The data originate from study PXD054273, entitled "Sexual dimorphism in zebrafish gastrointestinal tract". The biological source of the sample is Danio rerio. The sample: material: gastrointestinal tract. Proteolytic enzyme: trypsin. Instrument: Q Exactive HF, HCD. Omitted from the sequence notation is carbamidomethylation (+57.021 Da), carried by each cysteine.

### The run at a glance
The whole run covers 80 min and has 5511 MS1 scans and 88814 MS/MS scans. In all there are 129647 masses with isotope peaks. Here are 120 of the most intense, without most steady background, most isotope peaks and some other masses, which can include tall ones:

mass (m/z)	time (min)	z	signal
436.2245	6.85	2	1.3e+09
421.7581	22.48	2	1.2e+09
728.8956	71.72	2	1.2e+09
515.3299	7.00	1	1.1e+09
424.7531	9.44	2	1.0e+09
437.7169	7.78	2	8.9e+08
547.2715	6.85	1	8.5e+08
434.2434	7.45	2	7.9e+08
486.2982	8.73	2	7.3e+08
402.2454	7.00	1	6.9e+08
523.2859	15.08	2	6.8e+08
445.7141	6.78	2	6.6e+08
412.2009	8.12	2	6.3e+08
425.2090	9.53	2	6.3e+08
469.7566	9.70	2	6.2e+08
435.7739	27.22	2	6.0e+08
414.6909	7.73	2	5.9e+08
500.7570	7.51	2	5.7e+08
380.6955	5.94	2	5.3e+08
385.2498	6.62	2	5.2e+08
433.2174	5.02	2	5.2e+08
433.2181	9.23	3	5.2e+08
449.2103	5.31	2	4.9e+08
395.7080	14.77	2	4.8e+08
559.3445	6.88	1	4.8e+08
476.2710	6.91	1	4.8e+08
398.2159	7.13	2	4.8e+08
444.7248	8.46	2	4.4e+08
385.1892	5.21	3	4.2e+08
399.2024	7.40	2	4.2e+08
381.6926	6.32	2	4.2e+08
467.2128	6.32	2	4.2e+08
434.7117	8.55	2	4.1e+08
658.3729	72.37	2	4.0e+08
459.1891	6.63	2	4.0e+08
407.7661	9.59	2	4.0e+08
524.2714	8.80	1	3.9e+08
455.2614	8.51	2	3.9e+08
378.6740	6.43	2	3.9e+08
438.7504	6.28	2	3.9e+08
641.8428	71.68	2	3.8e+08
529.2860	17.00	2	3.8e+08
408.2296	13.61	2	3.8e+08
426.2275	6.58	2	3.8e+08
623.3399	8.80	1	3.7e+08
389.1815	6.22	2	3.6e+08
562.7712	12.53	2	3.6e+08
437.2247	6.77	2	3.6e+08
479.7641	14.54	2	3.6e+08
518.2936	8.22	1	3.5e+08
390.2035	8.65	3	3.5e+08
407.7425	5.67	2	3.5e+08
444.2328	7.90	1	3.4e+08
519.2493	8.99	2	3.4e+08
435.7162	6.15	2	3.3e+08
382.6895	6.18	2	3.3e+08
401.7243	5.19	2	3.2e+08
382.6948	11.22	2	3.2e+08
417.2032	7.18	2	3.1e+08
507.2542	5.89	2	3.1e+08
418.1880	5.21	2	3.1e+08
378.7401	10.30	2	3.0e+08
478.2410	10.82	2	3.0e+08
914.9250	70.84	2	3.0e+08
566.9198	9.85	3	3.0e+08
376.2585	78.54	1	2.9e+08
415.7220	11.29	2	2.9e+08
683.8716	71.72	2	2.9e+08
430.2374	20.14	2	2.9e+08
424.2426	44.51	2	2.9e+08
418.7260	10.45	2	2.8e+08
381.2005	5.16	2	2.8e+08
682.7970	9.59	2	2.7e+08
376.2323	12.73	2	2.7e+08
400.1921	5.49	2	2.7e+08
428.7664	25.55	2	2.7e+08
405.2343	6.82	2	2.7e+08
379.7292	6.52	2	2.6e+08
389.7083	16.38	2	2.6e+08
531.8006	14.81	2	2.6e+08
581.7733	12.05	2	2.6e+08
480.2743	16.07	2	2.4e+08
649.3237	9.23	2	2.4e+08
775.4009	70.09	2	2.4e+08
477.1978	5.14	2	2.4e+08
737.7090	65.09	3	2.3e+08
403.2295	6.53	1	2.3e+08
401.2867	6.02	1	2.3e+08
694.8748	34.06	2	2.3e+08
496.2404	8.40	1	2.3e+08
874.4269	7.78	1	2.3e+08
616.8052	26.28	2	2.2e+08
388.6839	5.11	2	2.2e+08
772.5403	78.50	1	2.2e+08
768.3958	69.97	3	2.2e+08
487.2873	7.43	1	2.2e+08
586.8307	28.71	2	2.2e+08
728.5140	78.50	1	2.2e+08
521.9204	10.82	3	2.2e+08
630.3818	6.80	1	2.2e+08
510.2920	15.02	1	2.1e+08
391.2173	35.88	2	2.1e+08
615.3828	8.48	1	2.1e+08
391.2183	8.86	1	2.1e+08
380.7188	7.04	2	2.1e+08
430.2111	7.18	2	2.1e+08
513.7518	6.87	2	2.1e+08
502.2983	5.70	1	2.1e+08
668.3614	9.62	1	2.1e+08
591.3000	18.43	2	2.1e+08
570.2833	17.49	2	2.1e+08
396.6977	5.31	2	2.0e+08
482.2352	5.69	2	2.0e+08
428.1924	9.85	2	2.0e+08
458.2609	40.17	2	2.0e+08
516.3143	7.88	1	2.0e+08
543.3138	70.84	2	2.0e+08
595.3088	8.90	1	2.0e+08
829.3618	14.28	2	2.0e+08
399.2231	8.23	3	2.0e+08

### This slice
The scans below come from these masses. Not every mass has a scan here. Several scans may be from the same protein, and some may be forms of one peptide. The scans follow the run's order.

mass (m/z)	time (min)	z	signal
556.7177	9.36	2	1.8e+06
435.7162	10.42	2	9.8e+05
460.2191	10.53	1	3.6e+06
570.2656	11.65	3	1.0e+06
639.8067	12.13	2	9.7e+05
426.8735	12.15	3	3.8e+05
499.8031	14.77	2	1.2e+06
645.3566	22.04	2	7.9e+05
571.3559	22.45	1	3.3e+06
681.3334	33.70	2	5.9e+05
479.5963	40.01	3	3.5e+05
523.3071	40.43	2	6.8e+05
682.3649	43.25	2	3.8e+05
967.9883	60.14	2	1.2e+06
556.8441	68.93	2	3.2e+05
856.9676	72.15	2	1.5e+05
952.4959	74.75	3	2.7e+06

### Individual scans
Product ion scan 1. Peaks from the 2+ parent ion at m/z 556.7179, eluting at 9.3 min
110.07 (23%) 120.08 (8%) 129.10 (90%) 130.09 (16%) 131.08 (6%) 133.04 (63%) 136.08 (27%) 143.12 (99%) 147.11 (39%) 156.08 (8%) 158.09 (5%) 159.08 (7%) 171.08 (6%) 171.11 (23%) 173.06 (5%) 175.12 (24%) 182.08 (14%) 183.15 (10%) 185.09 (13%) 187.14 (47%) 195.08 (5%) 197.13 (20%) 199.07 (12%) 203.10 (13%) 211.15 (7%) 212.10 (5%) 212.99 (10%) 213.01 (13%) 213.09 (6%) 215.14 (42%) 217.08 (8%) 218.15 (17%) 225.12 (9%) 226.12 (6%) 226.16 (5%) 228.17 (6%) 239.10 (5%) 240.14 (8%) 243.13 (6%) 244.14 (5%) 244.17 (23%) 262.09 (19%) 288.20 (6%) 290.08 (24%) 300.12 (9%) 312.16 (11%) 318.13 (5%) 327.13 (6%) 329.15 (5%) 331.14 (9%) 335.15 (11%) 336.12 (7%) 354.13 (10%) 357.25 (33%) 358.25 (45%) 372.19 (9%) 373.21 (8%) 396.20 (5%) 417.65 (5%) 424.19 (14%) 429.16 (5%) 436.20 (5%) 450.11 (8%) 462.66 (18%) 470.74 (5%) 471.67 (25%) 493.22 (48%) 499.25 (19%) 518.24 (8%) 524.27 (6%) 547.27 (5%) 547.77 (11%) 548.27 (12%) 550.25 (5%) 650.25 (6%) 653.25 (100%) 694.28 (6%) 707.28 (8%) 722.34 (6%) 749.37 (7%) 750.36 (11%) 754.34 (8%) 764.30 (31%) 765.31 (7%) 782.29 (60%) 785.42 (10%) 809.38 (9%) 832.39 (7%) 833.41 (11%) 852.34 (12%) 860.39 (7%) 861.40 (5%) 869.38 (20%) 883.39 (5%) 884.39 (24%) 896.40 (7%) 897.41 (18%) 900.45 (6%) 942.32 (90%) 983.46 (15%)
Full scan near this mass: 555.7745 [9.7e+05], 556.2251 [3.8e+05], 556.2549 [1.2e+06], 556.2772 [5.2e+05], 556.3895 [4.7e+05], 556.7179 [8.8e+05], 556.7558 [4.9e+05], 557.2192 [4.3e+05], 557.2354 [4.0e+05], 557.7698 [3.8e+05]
Rank 1: GICECGTCR (99%)
Source protein: Integrin beta (itgb1a, A0A8M6YW86)
Matched peaks:
y1	175.12
y2	335.15
y3	436.20
y4	493.22
y5	653.25
y5 2+	327.13
y6	782.29
y7	942.32
y7 2+	471.67
b2	171.11
b3	331.14
y1-NH3	158.09
y7-H2O 2+	462.66
a2	143.12
int CEC	450.11
immonium C(cam)	133.04

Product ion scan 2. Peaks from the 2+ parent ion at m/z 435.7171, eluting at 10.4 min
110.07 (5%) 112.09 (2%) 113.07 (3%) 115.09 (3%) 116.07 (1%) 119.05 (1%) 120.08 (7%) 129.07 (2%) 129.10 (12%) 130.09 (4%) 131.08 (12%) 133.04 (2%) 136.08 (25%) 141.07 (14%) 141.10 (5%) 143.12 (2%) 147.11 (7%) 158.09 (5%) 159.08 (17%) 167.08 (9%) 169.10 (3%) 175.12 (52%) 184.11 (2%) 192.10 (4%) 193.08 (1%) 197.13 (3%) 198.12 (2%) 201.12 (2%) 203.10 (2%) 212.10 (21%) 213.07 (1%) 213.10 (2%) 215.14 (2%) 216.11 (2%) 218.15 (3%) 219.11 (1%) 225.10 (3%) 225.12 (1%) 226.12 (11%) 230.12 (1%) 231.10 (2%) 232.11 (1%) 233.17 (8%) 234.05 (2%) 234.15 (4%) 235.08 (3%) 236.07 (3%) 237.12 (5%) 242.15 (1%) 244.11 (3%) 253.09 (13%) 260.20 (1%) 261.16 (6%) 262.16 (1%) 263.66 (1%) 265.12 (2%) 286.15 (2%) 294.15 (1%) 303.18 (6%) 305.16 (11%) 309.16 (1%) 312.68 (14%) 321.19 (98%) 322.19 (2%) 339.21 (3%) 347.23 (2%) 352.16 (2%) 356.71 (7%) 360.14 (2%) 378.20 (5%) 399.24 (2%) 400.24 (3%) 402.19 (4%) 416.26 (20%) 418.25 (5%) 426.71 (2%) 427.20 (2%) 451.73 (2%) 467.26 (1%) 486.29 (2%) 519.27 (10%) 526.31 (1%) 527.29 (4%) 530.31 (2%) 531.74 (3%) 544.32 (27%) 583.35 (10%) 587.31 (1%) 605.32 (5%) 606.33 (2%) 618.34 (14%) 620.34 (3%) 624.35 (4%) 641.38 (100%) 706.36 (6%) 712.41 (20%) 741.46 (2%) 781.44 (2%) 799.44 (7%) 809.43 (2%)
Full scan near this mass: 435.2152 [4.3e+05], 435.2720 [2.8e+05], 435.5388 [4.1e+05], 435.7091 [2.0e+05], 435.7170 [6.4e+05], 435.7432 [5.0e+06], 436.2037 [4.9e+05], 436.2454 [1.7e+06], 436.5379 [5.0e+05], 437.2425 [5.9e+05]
Rank 1: YTEEISK isolated at M+1 (75%) / another sequence or form (25%)
Source protein: Ubiquitin-like modifier-activating enzyme 6 (uba6, A0A8M9PY01), if the peptide is right
Matched peaks:
y1	147.11
y2	234.15
y3	347.23
y5	605.32
y6	706.36
b2	265.12
y1-H2O	129.10
y1-NH3	130.09
y5-H2O	587.31
a2	237.12
immonium Y	136.08

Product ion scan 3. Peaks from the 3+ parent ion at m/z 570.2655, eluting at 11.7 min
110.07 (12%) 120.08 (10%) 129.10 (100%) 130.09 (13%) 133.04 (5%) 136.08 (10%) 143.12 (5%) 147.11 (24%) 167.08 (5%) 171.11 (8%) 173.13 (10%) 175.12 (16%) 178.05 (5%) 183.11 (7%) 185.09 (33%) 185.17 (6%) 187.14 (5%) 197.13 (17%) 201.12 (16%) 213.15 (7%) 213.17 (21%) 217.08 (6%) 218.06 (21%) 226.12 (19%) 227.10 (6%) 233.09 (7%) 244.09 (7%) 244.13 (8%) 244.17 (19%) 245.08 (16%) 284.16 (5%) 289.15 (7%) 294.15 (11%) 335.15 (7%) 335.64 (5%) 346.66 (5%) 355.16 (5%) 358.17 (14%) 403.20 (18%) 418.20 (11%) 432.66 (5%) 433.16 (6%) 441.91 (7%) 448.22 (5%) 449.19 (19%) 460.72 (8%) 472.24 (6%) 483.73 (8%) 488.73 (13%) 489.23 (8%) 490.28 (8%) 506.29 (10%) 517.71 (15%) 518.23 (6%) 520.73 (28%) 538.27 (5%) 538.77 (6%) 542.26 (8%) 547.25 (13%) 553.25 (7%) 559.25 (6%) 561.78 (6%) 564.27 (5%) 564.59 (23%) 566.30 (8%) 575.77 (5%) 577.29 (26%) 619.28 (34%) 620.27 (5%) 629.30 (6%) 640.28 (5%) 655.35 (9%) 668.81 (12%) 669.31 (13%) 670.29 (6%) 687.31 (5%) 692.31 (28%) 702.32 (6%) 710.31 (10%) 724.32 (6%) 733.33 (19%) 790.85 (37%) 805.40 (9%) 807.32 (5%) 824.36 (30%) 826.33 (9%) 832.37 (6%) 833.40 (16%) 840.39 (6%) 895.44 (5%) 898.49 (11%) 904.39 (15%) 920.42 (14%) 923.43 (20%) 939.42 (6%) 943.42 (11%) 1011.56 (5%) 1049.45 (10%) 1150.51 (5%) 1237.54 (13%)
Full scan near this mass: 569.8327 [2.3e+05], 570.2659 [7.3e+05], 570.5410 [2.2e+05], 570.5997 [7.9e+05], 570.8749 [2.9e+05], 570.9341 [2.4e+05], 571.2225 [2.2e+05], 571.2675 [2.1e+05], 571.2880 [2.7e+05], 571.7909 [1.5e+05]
Rank 1: KDEVSTEDLDKNCR (99%)
Source protein: Integrin beta (itgb1a, A0A8M6YW86)
Matched peaks:
y1	175.12
y2	335.15
y3	449.19
y4	577.29
y4 2+	289.15
y5	692.31
y5 2+	346.66
y6	805.40
y6 2+	403.20
y7	920.42
y7 2+	460.72
y8	1049.45
y9	1150.51
y9 2+	575.77
y10	1237.54
y10 2+	619.28
y11 2+	668.81
y12 2+	733.33
y13 2+	790.85
b2	244.13
b4	472.24
b8	904.39
y12-H2O 2+	724.32
b2-H2O	226.12
b2-NH3	227.10
b3-H2O	355.16
prec-H2O 3+	564.27
prec-NH3 3+	564.59
int DKN	358.17
int STED	433.16
immonium C(cam)	133.04
y11 2+ isotope	669.31
Probably mixed in: GCVNYEGADR (2+, m/z 570.74): b2 218.06, y4 418.20, y5 547.25, y6 710.31, y7 824.36, y8 923.43

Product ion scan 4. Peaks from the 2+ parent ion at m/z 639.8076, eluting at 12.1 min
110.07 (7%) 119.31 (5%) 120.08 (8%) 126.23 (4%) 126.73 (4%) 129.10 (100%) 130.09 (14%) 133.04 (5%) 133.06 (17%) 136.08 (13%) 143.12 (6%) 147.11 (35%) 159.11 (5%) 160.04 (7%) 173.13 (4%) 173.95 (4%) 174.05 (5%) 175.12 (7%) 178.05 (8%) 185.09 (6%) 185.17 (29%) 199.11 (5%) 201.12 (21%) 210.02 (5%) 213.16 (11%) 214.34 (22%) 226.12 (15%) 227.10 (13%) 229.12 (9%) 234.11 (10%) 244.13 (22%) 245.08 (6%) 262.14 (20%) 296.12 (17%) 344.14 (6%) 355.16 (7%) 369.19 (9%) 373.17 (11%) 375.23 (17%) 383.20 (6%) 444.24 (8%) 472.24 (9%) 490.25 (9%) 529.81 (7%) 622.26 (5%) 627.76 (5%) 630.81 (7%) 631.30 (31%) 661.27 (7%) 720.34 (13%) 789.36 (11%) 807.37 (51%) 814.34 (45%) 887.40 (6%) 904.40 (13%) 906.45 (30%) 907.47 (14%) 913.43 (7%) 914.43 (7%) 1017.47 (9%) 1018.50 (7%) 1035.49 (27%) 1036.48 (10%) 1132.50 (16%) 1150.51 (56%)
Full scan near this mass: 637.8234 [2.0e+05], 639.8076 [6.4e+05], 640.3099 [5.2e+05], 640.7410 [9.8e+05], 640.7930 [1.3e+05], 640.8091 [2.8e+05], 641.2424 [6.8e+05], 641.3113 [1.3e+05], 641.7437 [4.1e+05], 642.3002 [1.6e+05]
Against scan 3, the neutral mass is about 430.17 Da lighter. Shared peaks include that scan's b2, b4 and b8. Moved by the same mass: scan 3's y4 to 147.11 (y1 here), y5 to 262.14 (y2 here), y6 to 375.23 (y3 here), y7 to 490.25 (y4 here), y9 to 720.34 (y6 here).
Rank 1: KDEVSTEDLDK (99%)
Source protein: Integrin beta (itgb1a, A0A8M6YW86)
Matched peaks:
y1	147.11
y2	262.14
y3	375.23
y4	490.25
y6	720.34
y7	807.37
y8	906.45
y9	1035.49
y10	1150.51
b2	244.13
b3	373.17
b4	472.24
b7	789.36
b8	904.40
b9	1017.47
b10	1132.50
y1-H2O	129.10
y1-NH3	130.09
b2-H2O	226.12
b2-NH3	227.10
b3-H2O	355.16
a4	444.24
prec-H2O 2+	630.81
prec-NH3 2+	631.30
int EV-CO	201.12
int EV	229.12
int DE	245.08
int DEV	344.14

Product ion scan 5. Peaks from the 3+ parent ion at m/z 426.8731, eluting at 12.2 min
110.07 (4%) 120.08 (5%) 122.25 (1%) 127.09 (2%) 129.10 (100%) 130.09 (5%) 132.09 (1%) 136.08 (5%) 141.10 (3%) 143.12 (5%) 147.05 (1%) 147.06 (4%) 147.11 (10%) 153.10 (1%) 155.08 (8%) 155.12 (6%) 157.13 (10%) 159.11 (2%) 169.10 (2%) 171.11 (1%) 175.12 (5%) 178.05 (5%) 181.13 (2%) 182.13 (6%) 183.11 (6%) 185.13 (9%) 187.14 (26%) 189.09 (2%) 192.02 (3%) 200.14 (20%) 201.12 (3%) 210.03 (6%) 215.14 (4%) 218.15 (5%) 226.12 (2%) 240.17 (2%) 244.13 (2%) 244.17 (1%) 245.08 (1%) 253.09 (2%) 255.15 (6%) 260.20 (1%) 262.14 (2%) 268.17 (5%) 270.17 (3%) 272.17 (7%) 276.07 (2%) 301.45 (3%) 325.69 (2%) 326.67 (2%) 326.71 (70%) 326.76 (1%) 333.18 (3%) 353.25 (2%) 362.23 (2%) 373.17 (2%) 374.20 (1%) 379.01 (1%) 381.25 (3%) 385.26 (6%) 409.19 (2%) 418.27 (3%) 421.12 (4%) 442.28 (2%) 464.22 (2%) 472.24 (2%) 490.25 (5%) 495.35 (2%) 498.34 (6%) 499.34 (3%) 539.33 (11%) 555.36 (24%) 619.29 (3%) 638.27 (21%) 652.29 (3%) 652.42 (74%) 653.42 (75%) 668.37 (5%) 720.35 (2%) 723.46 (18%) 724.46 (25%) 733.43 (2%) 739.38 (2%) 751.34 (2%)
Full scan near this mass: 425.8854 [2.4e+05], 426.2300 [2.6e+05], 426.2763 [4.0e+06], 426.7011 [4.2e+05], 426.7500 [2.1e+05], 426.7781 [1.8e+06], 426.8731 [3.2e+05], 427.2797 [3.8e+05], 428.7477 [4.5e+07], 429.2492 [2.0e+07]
The same neutral mass as scan 4, in a different charge state and at about the same time. Recurring here: scan 4's b2, b3, b4, y1, y2, y4 and y6.
Rank 1: KDEVSTEDLDK (90%)
Source protein: Integrin beta (itgb1a, A0A8M6YW86)
Matched peaks:
y1	147.11
y2	262.14
y4	490.25
y5	619.29
y6	720.35
b2	244.13
b3	373.17
b4	472.24
y1-H2O	129.10
y1-NH3	130.09
b2-H2O	226.12

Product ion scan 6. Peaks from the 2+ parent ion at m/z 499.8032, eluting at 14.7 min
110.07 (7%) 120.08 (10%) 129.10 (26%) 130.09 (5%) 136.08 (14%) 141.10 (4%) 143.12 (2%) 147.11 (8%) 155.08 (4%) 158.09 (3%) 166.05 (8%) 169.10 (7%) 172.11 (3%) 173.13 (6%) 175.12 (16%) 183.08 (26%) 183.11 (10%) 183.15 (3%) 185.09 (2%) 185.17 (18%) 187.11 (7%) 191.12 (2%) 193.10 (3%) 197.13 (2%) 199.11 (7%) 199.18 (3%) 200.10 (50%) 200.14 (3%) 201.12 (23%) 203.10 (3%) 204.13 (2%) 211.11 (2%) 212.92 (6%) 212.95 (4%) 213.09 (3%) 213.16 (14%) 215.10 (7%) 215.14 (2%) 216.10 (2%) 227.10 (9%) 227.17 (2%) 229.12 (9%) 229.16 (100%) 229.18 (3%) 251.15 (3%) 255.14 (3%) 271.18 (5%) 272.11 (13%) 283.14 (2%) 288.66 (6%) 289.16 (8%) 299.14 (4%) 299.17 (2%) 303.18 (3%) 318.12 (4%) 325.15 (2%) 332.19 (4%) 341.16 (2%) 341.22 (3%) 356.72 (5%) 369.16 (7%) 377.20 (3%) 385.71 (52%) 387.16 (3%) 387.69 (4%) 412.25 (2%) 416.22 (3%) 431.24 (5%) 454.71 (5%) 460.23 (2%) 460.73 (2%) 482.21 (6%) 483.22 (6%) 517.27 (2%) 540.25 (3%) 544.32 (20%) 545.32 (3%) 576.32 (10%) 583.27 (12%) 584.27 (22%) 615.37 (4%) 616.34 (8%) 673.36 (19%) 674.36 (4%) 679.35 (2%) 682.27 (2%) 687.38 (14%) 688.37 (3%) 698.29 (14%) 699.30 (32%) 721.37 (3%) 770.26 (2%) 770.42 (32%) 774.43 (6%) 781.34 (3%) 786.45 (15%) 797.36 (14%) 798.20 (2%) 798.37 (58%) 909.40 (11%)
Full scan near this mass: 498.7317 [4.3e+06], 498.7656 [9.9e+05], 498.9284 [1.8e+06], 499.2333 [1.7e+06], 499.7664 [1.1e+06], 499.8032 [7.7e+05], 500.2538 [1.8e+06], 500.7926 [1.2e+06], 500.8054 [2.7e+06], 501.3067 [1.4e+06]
Rank 1: VLVAGQVGAGK (90%)
Source protein: Uncharacterized protein LOC326081 (ifi44a6, A0AB13A994)
Matched peaks:
y1	147.11
y2	204.13
y4	332.19
y7	616.34
y8	687.38
y9	786.45
b2	213.16
y1-H2O	129.10
y1-NH3	130.09
y2-NH3	187.11
a2	185.17
Probably mixed in: LDPELQQR (2+, m/z 499.77): y1 175.12, b2 229.12, y2 303.18, y3 431.24, y4 544.32, y5 673.36, y6 770.42

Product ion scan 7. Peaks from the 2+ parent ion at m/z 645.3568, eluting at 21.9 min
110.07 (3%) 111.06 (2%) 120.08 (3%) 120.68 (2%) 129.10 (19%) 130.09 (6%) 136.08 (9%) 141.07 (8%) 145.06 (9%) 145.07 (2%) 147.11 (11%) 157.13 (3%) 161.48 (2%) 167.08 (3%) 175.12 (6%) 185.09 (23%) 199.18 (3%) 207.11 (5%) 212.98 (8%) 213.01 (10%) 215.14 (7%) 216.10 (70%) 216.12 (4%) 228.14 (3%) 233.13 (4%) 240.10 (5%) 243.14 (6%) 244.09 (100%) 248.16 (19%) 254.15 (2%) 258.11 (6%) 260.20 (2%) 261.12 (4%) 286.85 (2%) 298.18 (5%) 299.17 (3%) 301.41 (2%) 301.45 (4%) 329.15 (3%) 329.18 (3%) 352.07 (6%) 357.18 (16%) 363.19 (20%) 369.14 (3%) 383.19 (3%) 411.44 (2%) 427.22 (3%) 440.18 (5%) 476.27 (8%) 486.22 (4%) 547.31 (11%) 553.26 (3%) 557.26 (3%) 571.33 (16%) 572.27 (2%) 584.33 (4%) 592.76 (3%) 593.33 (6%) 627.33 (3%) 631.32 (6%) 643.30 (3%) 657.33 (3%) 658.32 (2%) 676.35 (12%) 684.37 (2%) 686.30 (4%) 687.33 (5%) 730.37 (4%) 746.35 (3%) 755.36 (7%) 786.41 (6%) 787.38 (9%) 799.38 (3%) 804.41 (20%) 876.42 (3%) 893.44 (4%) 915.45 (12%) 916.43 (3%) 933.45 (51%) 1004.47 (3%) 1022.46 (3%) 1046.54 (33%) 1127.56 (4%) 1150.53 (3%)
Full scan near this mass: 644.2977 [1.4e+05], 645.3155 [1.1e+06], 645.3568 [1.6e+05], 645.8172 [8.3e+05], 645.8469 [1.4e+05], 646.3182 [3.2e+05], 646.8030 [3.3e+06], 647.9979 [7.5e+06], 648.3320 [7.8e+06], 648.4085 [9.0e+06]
Rank 1: none found

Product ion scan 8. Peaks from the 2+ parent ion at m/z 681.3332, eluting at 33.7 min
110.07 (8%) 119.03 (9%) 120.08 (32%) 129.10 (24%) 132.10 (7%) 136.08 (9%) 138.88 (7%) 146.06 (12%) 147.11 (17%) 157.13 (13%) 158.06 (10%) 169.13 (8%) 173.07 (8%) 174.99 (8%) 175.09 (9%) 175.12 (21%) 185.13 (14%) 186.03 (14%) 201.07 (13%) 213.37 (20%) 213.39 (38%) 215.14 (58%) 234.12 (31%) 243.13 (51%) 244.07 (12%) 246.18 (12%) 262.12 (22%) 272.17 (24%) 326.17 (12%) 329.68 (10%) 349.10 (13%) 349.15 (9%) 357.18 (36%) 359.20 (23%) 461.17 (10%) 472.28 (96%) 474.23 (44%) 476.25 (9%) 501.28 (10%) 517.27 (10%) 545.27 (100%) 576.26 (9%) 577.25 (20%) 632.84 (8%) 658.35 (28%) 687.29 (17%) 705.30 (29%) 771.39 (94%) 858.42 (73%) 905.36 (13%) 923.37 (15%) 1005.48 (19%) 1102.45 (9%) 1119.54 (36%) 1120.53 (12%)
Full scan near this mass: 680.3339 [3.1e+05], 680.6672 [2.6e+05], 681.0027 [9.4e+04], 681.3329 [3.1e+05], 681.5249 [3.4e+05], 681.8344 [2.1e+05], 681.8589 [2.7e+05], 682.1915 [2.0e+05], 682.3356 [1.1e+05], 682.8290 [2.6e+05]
Rank 1: LENFSPSDPEVK (99%)
Source protein: Uncharacterized protein LOC326081 (ifi44a6, A0AB13A994)
Matched peaks:
y1	147.11
y2	246.18
y4	472.28
y7	771.39
y8	858.42
y9	1005.48
y10	1119.54
b2	243.13
b3	357.18
y1-H2O	129.10
a2	215.14
int NF-CO	234.12
int NF	262.12
int PEV	326.17
int NFS	349.15
immonium F	120.08

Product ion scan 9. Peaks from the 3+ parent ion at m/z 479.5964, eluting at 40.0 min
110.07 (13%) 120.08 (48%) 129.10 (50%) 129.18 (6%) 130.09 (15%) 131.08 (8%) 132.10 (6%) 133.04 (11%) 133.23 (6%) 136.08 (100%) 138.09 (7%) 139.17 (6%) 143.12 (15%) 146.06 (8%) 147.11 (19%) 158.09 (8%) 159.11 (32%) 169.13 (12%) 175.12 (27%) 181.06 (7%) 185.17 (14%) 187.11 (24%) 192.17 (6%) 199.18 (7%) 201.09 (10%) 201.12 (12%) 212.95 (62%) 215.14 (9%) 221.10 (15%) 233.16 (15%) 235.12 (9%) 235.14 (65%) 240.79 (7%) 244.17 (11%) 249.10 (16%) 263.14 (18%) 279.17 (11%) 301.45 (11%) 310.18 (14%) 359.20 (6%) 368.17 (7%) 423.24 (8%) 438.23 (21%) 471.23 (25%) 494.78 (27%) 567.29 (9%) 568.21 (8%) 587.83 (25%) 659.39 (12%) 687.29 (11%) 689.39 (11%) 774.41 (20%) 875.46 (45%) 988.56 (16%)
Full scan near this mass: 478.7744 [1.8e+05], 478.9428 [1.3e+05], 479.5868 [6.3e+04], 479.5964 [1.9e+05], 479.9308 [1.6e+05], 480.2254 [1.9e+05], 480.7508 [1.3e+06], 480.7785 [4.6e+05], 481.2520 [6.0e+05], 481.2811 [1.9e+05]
Rank 1: YVSVITDEINKR (99%)
Source protein: Protein ERGIC-53 precursor (lman1, A0AB13A3S9)
Matched peaks:
y1	175.12
y5	659.39
y6	774.41
y7	875.46
y7 2+	438.23
y8 2+	494.78
y10 2+	587.83
b2	263.14
y1-NH3	158.09
a2	235.14
immonium Y	136.08

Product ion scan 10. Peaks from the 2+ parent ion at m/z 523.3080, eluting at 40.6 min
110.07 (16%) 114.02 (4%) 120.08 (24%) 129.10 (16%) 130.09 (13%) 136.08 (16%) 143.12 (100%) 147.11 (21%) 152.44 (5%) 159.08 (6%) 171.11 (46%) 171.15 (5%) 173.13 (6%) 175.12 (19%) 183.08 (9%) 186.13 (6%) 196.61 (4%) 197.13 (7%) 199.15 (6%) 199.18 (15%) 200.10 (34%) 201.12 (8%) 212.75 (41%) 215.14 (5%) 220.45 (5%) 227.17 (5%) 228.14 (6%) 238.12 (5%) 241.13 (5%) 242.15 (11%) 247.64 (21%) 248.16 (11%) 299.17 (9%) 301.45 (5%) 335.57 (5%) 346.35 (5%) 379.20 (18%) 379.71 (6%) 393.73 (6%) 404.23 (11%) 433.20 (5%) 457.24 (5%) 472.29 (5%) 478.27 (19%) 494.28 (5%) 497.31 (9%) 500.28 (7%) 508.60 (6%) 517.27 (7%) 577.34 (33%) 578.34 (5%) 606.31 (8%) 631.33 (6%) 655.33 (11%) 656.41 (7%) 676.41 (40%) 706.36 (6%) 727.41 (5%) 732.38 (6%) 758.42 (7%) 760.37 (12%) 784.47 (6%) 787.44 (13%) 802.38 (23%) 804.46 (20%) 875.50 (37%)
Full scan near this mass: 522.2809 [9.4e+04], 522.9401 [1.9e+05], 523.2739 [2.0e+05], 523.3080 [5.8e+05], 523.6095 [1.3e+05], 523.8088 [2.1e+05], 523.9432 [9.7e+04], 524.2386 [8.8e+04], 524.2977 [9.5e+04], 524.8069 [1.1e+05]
Rank 1: GIAQVVVMTK (99%)
Source protein: Uncharacterized protein LOC326081 (ifi44a6, A0AB13A994)
Matched peaks:
y1	147.11
y2	248.16
y3	379.20
y4	478.27
y5	577.34
y6	676.41
y7	804.46
y8	875.50
b2	171.11
b3	242.15
y1-H2O	129.10
y1-NH3	130.09
y7-NH3	787.44
y7-H2O 2+	393.73
a2	143.12
int VV-CO	171.15
int VV	199.15
int AQ	200.10
int QV	228.14
int AQV	299.17

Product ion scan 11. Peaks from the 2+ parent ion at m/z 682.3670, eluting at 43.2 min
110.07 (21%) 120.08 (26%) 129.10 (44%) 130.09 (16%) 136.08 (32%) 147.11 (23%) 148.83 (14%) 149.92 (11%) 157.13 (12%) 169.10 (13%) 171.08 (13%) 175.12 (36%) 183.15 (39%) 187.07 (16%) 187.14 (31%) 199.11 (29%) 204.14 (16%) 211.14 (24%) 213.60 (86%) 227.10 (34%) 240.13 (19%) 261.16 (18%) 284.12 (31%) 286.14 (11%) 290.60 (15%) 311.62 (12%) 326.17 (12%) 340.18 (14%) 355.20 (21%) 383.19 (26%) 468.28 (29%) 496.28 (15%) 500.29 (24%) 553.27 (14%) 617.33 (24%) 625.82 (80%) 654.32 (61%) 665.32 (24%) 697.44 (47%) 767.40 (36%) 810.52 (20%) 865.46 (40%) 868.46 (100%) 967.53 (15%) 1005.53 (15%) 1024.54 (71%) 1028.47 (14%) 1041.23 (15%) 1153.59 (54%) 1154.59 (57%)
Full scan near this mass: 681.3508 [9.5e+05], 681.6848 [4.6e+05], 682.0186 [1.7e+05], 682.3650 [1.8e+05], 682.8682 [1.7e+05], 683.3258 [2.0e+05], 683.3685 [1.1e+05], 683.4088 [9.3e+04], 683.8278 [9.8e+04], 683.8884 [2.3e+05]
Rank 1: LPEGVTITYQSR (99%)
Source protein: Integrin beta (itgb1a, A0A8M6YW86)
Matched peaks:
y1	175.12
y4	553.27
y5	654.32
y6	767.40
y7	868.46
y8	967.53
y9	1024.54
y10	1153.59
y11 2+	625.82
b2	211.14
b3	340.18
b5	496.28
a2	183.15
a5	468.28
int EG	187.07
int PE-CO	199.11
int PE	227.10
int PEG	284.12
int EGV	286.14
int PEGV	383.19
immonium Y	136.08
y10 isotope	1154.59

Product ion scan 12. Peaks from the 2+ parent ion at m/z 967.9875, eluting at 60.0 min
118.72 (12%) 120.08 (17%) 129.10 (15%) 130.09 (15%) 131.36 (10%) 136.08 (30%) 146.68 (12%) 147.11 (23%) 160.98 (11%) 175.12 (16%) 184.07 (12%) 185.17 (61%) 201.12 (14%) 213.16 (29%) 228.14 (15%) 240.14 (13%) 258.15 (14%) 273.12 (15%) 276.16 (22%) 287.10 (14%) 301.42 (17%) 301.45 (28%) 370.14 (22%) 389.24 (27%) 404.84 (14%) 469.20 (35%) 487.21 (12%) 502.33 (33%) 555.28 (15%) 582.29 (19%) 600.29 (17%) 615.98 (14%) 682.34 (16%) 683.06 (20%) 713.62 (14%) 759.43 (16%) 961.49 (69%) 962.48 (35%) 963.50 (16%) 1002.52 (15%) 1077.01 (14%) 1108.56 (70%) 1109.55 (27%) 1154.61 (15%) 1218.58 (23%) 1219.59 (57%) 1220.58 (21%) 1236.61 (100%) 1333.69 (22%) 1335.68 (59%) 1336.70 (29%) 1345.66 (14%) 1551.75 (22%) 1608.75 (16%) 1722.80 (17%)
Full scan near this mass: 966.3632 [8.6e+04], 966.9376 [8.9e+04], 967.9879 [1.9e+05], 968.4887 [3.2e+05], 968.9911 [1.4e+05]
Rank 1: VIDGNTVQFSDEQLIEK (99%)
Source protein: Uncharacterized protein LOC326081 (ifi44a6, A0AB13A994)
Matched peaks:
y1	147.11
y2	276.16
y3	389.24
y4	502.33
y6	759.43
y8	961.49
y9	1108.56
y10	1236.61
y11	1335.68
y15	1722.80
b2	213.16
b6	600.29
y1-H2O	129.10
y1-NH3	130.09
y2-H2O	258.15
y10-H2O	1218.58
y10-NH3	1219.59
b6-H2O	582.29
b7-NH3	682.34
a2	185.17
int TV	201.12
int VQ	228.14
int GNT	273.12
int DGN	287.10
immonium F	120.08

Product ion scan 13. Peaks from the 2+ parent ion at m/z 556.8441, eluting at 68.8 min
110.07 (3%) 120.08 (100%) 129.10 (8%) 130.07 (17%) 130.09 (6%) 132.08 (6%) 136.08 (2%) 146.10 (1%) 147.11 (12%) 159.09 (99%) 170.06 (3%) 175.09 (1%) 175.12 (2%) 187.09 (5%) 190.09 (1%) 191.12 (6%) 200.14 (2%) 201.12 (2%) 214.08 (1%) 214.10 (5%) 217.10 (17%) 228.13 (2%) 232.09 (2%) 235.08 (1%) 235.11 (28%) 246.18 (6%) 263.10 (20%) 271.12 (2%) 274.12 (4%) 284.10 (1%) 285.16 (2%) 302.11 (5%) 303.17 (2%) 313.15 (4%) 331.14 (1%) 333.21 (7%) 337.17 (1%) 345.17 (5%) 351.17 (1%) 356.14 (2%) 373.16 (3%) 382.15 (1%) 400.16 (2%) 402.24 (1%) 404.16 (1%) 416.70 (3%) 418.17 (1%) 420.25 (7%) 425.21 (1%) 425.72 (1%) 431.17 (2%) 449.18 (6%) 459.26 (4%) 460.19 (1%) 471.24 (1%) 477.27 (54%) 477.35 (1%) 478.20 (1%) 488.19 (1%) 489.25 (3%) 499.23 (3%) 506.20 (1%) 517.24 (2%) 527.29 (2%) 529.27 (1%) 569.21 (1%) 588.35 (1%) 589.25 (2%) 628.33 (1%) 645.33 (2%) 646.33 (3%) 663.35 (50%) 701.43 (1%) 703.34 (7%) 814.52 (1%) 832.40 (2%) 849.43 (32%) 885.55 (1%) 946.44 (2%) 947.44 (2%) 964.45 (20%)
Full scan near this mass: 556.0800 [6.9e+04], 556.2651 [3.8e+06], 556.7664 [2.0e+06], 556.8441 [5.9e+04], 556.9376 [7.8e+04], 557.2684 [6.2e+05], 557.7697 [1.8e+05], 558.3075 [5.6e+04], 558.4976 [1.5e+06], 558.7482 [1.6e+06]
Rank 1: NLALLGVGLSR (25%) / another sequence or form (75%)
Source protein: Ubiquitin-like modifier-activating enzyme 6 (uba6, A0A8M9PY01), if the peptide is right
Matched peaks:
y1	175.12
y6	588.35
y7	701.43
y8	814.52
y9	885.55
b2	228.13
a2	200.14
Probably mixed in: FDWWGSSVK (2+, m/z 556.26): y1 147.11, y2 246.18, b2 263.10, y3 333.21, y4 420.25, b3 449.18, y5 477.27, y6 663.35, y7 849.43, y8 964.45

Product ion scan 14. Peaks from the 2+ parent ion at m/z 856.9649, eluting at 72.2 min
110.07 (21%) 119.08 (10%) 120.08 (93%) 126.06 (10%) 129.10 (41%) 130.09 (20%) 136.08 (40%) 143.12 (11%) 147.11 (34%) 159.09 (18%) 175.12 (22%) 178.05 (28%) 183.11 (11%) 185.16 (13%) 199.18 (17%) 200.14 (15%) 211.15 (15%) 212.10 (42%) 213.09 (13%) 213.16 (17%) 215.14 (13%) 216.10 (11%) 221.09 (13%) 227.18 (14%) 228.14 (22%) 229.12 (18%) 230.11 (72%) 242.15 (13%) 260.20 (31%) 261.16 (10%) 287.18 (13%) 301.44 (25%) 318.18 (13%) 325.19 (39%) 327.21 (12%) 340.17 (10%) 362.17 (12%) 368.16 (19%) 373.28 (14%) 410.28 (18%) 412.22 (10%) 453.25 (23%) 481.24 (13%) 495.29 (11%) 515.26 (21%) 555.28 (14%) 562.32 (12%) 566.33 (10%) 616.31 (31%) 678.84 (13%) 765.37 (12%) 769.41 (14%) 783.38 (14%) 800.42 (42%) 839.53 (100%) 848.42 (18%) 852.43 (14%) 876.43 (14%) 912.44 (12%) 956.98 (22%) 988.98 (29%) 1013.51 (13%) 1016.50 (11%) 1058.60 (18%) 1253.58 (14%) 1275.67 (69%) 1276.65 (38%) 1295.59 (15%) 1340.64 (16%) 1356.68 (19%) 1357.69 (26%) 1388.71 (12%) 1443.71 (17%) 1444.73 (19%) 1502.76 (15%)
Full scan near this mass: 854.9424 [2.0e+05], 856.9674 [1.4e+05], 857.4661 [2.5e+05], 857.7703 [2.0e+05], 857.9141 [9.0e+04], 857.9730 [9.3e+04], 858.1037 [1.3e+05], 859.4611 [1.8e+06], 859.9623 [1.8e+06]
Rank 1: LPNIGCLQDSELLLK (99%)
Source protein: Ubiquitin-like modifier-activating enzyme 6 (uba6, A0A8M9PY01)
Matched peaks:
y1	147.11
y2	260.20
y3	373.28
y9	1058.60
y11	1275.67
y13	1502.76
y14 2+	800.42
b2	211.15
b3	325.19
b5	495.29
b12	1340.64
y1-H2O	129.10
y1-NH3	130.09

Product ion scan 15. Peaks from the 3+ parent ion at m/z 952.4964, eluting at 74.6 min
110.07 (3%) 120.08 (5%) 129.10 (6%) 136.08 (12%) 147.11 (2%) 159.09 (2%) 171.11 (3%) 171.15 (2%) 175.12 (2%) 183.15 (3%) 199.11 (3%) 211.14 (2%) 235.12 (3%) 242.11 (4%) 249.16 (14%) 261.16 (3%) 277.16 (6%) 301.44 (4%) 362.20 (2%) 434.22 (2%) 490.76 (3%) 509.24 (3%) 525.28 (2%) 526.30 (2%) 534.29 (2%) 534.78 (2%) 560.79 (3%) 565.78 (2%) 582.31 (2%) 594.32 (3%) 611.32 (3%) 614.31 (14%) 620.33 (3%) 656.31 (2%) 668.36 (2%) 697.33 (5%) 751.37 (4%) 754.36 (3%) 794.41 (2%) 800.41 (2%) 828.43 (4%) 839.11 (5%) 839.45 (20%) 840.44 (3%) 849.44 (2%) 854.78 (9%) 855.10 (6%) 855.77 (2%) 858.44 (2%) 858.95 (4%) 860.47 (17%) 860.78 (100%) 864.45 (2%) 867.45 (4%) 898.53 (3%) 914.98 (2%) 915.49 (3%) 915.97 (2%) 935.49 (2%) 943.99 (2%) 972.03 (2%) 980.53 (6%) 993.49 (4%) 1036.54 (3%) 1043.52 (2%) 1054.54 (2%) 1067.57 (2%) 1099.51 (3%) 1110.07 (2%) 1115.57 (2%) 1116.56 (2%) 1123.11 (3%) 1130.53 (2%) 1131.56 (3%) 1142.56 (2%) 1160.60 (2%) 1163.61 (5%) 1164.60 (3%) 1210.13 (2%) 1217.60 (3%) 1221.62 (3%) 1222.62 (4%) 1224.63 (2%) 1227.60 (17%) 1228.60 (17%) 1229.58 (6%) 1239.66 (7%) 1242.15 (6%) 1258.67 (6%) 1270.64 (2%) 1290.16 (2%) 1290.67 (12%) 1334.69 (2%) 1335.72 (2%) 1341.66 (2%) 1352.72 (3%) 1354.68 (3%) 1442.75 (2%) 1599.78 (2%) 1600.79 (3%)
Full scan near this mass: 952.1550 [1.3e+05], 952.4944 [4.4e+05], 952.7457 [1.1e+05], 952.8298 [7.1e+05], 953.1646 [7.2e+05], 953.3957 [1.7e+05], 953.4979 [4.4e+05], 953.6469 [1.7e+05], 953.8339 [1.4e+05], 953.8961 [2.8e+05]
Rank 1: YLPPATQVCLISATLPHEILEM(+15.99)TNK (90%)
Source protein: Eukaryotic initiation factor 4A-III (eif4a3, Q7ZVA6)
Matched peaks:
y1	147.11
y2	261.16
y3	362.20
y4	509.24
y6	751.37
y7	864.45
y8	993.49
y9 2+	565.78
y10	1227.60
y10 2+	614.31
y14 2+	800.41
y23 2+	1290.16
b2	277.16
y1-H2O	129.10
y10-CH4SO	1163.61
y10-CH4SO 2+	582.31
b11-NH3	1239.66
a2	249.16
int PPATQV	594.32
immonium H	110.07
immonium Y	136.08
y10 isotope	1228.60

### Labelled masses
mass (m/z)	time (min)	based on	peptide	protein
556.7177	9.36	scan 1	GICECGTCR	itgb1a
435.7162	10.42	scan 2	YTEEISK isolated at M+1 (uncertain)	uba6, if the peptide is right
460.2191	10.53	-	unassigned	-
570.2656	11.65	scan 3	KDEVSTEDLDKNCR	itgb1a
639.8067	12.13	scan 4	KDEVSTEDLDK	itgb1a
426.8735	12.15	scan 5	KDEVSTEDLDK	itgb1a
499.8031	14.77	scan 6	VLVAGQVGAGK	ifi44a6
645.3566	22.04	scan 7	unassigned	-
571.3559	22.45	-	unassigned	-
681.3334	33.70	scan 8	LENFSPSDPEVK	ifi44a6
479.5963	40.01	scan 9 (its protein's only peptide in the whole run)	YVSVITDEINKR	lman1 (rests on one peptide)
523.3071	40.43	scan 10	GIAQVVVMTK	ifi44a6
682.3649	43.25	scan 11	LPEGVTITYQSR	itgb1a
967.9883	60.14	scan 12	VIDGNTVQFSDEQLIEK	ifi44a6
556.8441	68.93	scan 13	NLALLGVGLSR (only a guess)	uba6, if the peptide is right
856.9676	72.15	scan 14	LPNIGCLQDSELLLK	uba6
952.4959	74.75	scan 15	YLPPATQVCLISATLPHEILEM(+15.99)TNK	eif4a3

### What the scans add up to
- Scans 1, 3, 4, 5 and 11: 4 peptides of Integrin beta (itgb1a, A0A8M6YW86). These scans cover residues 388-399, 504-517 and 611-619 of its 802 residues.
- Scans 6, 8, 10 and 12: 4 peptides of Uncharacterized protein LOC326081 (ifi44a6, A0AB13A994). These scans cover residues 48-59, 63-73, 186-202 and 214-223 of its 307 residues.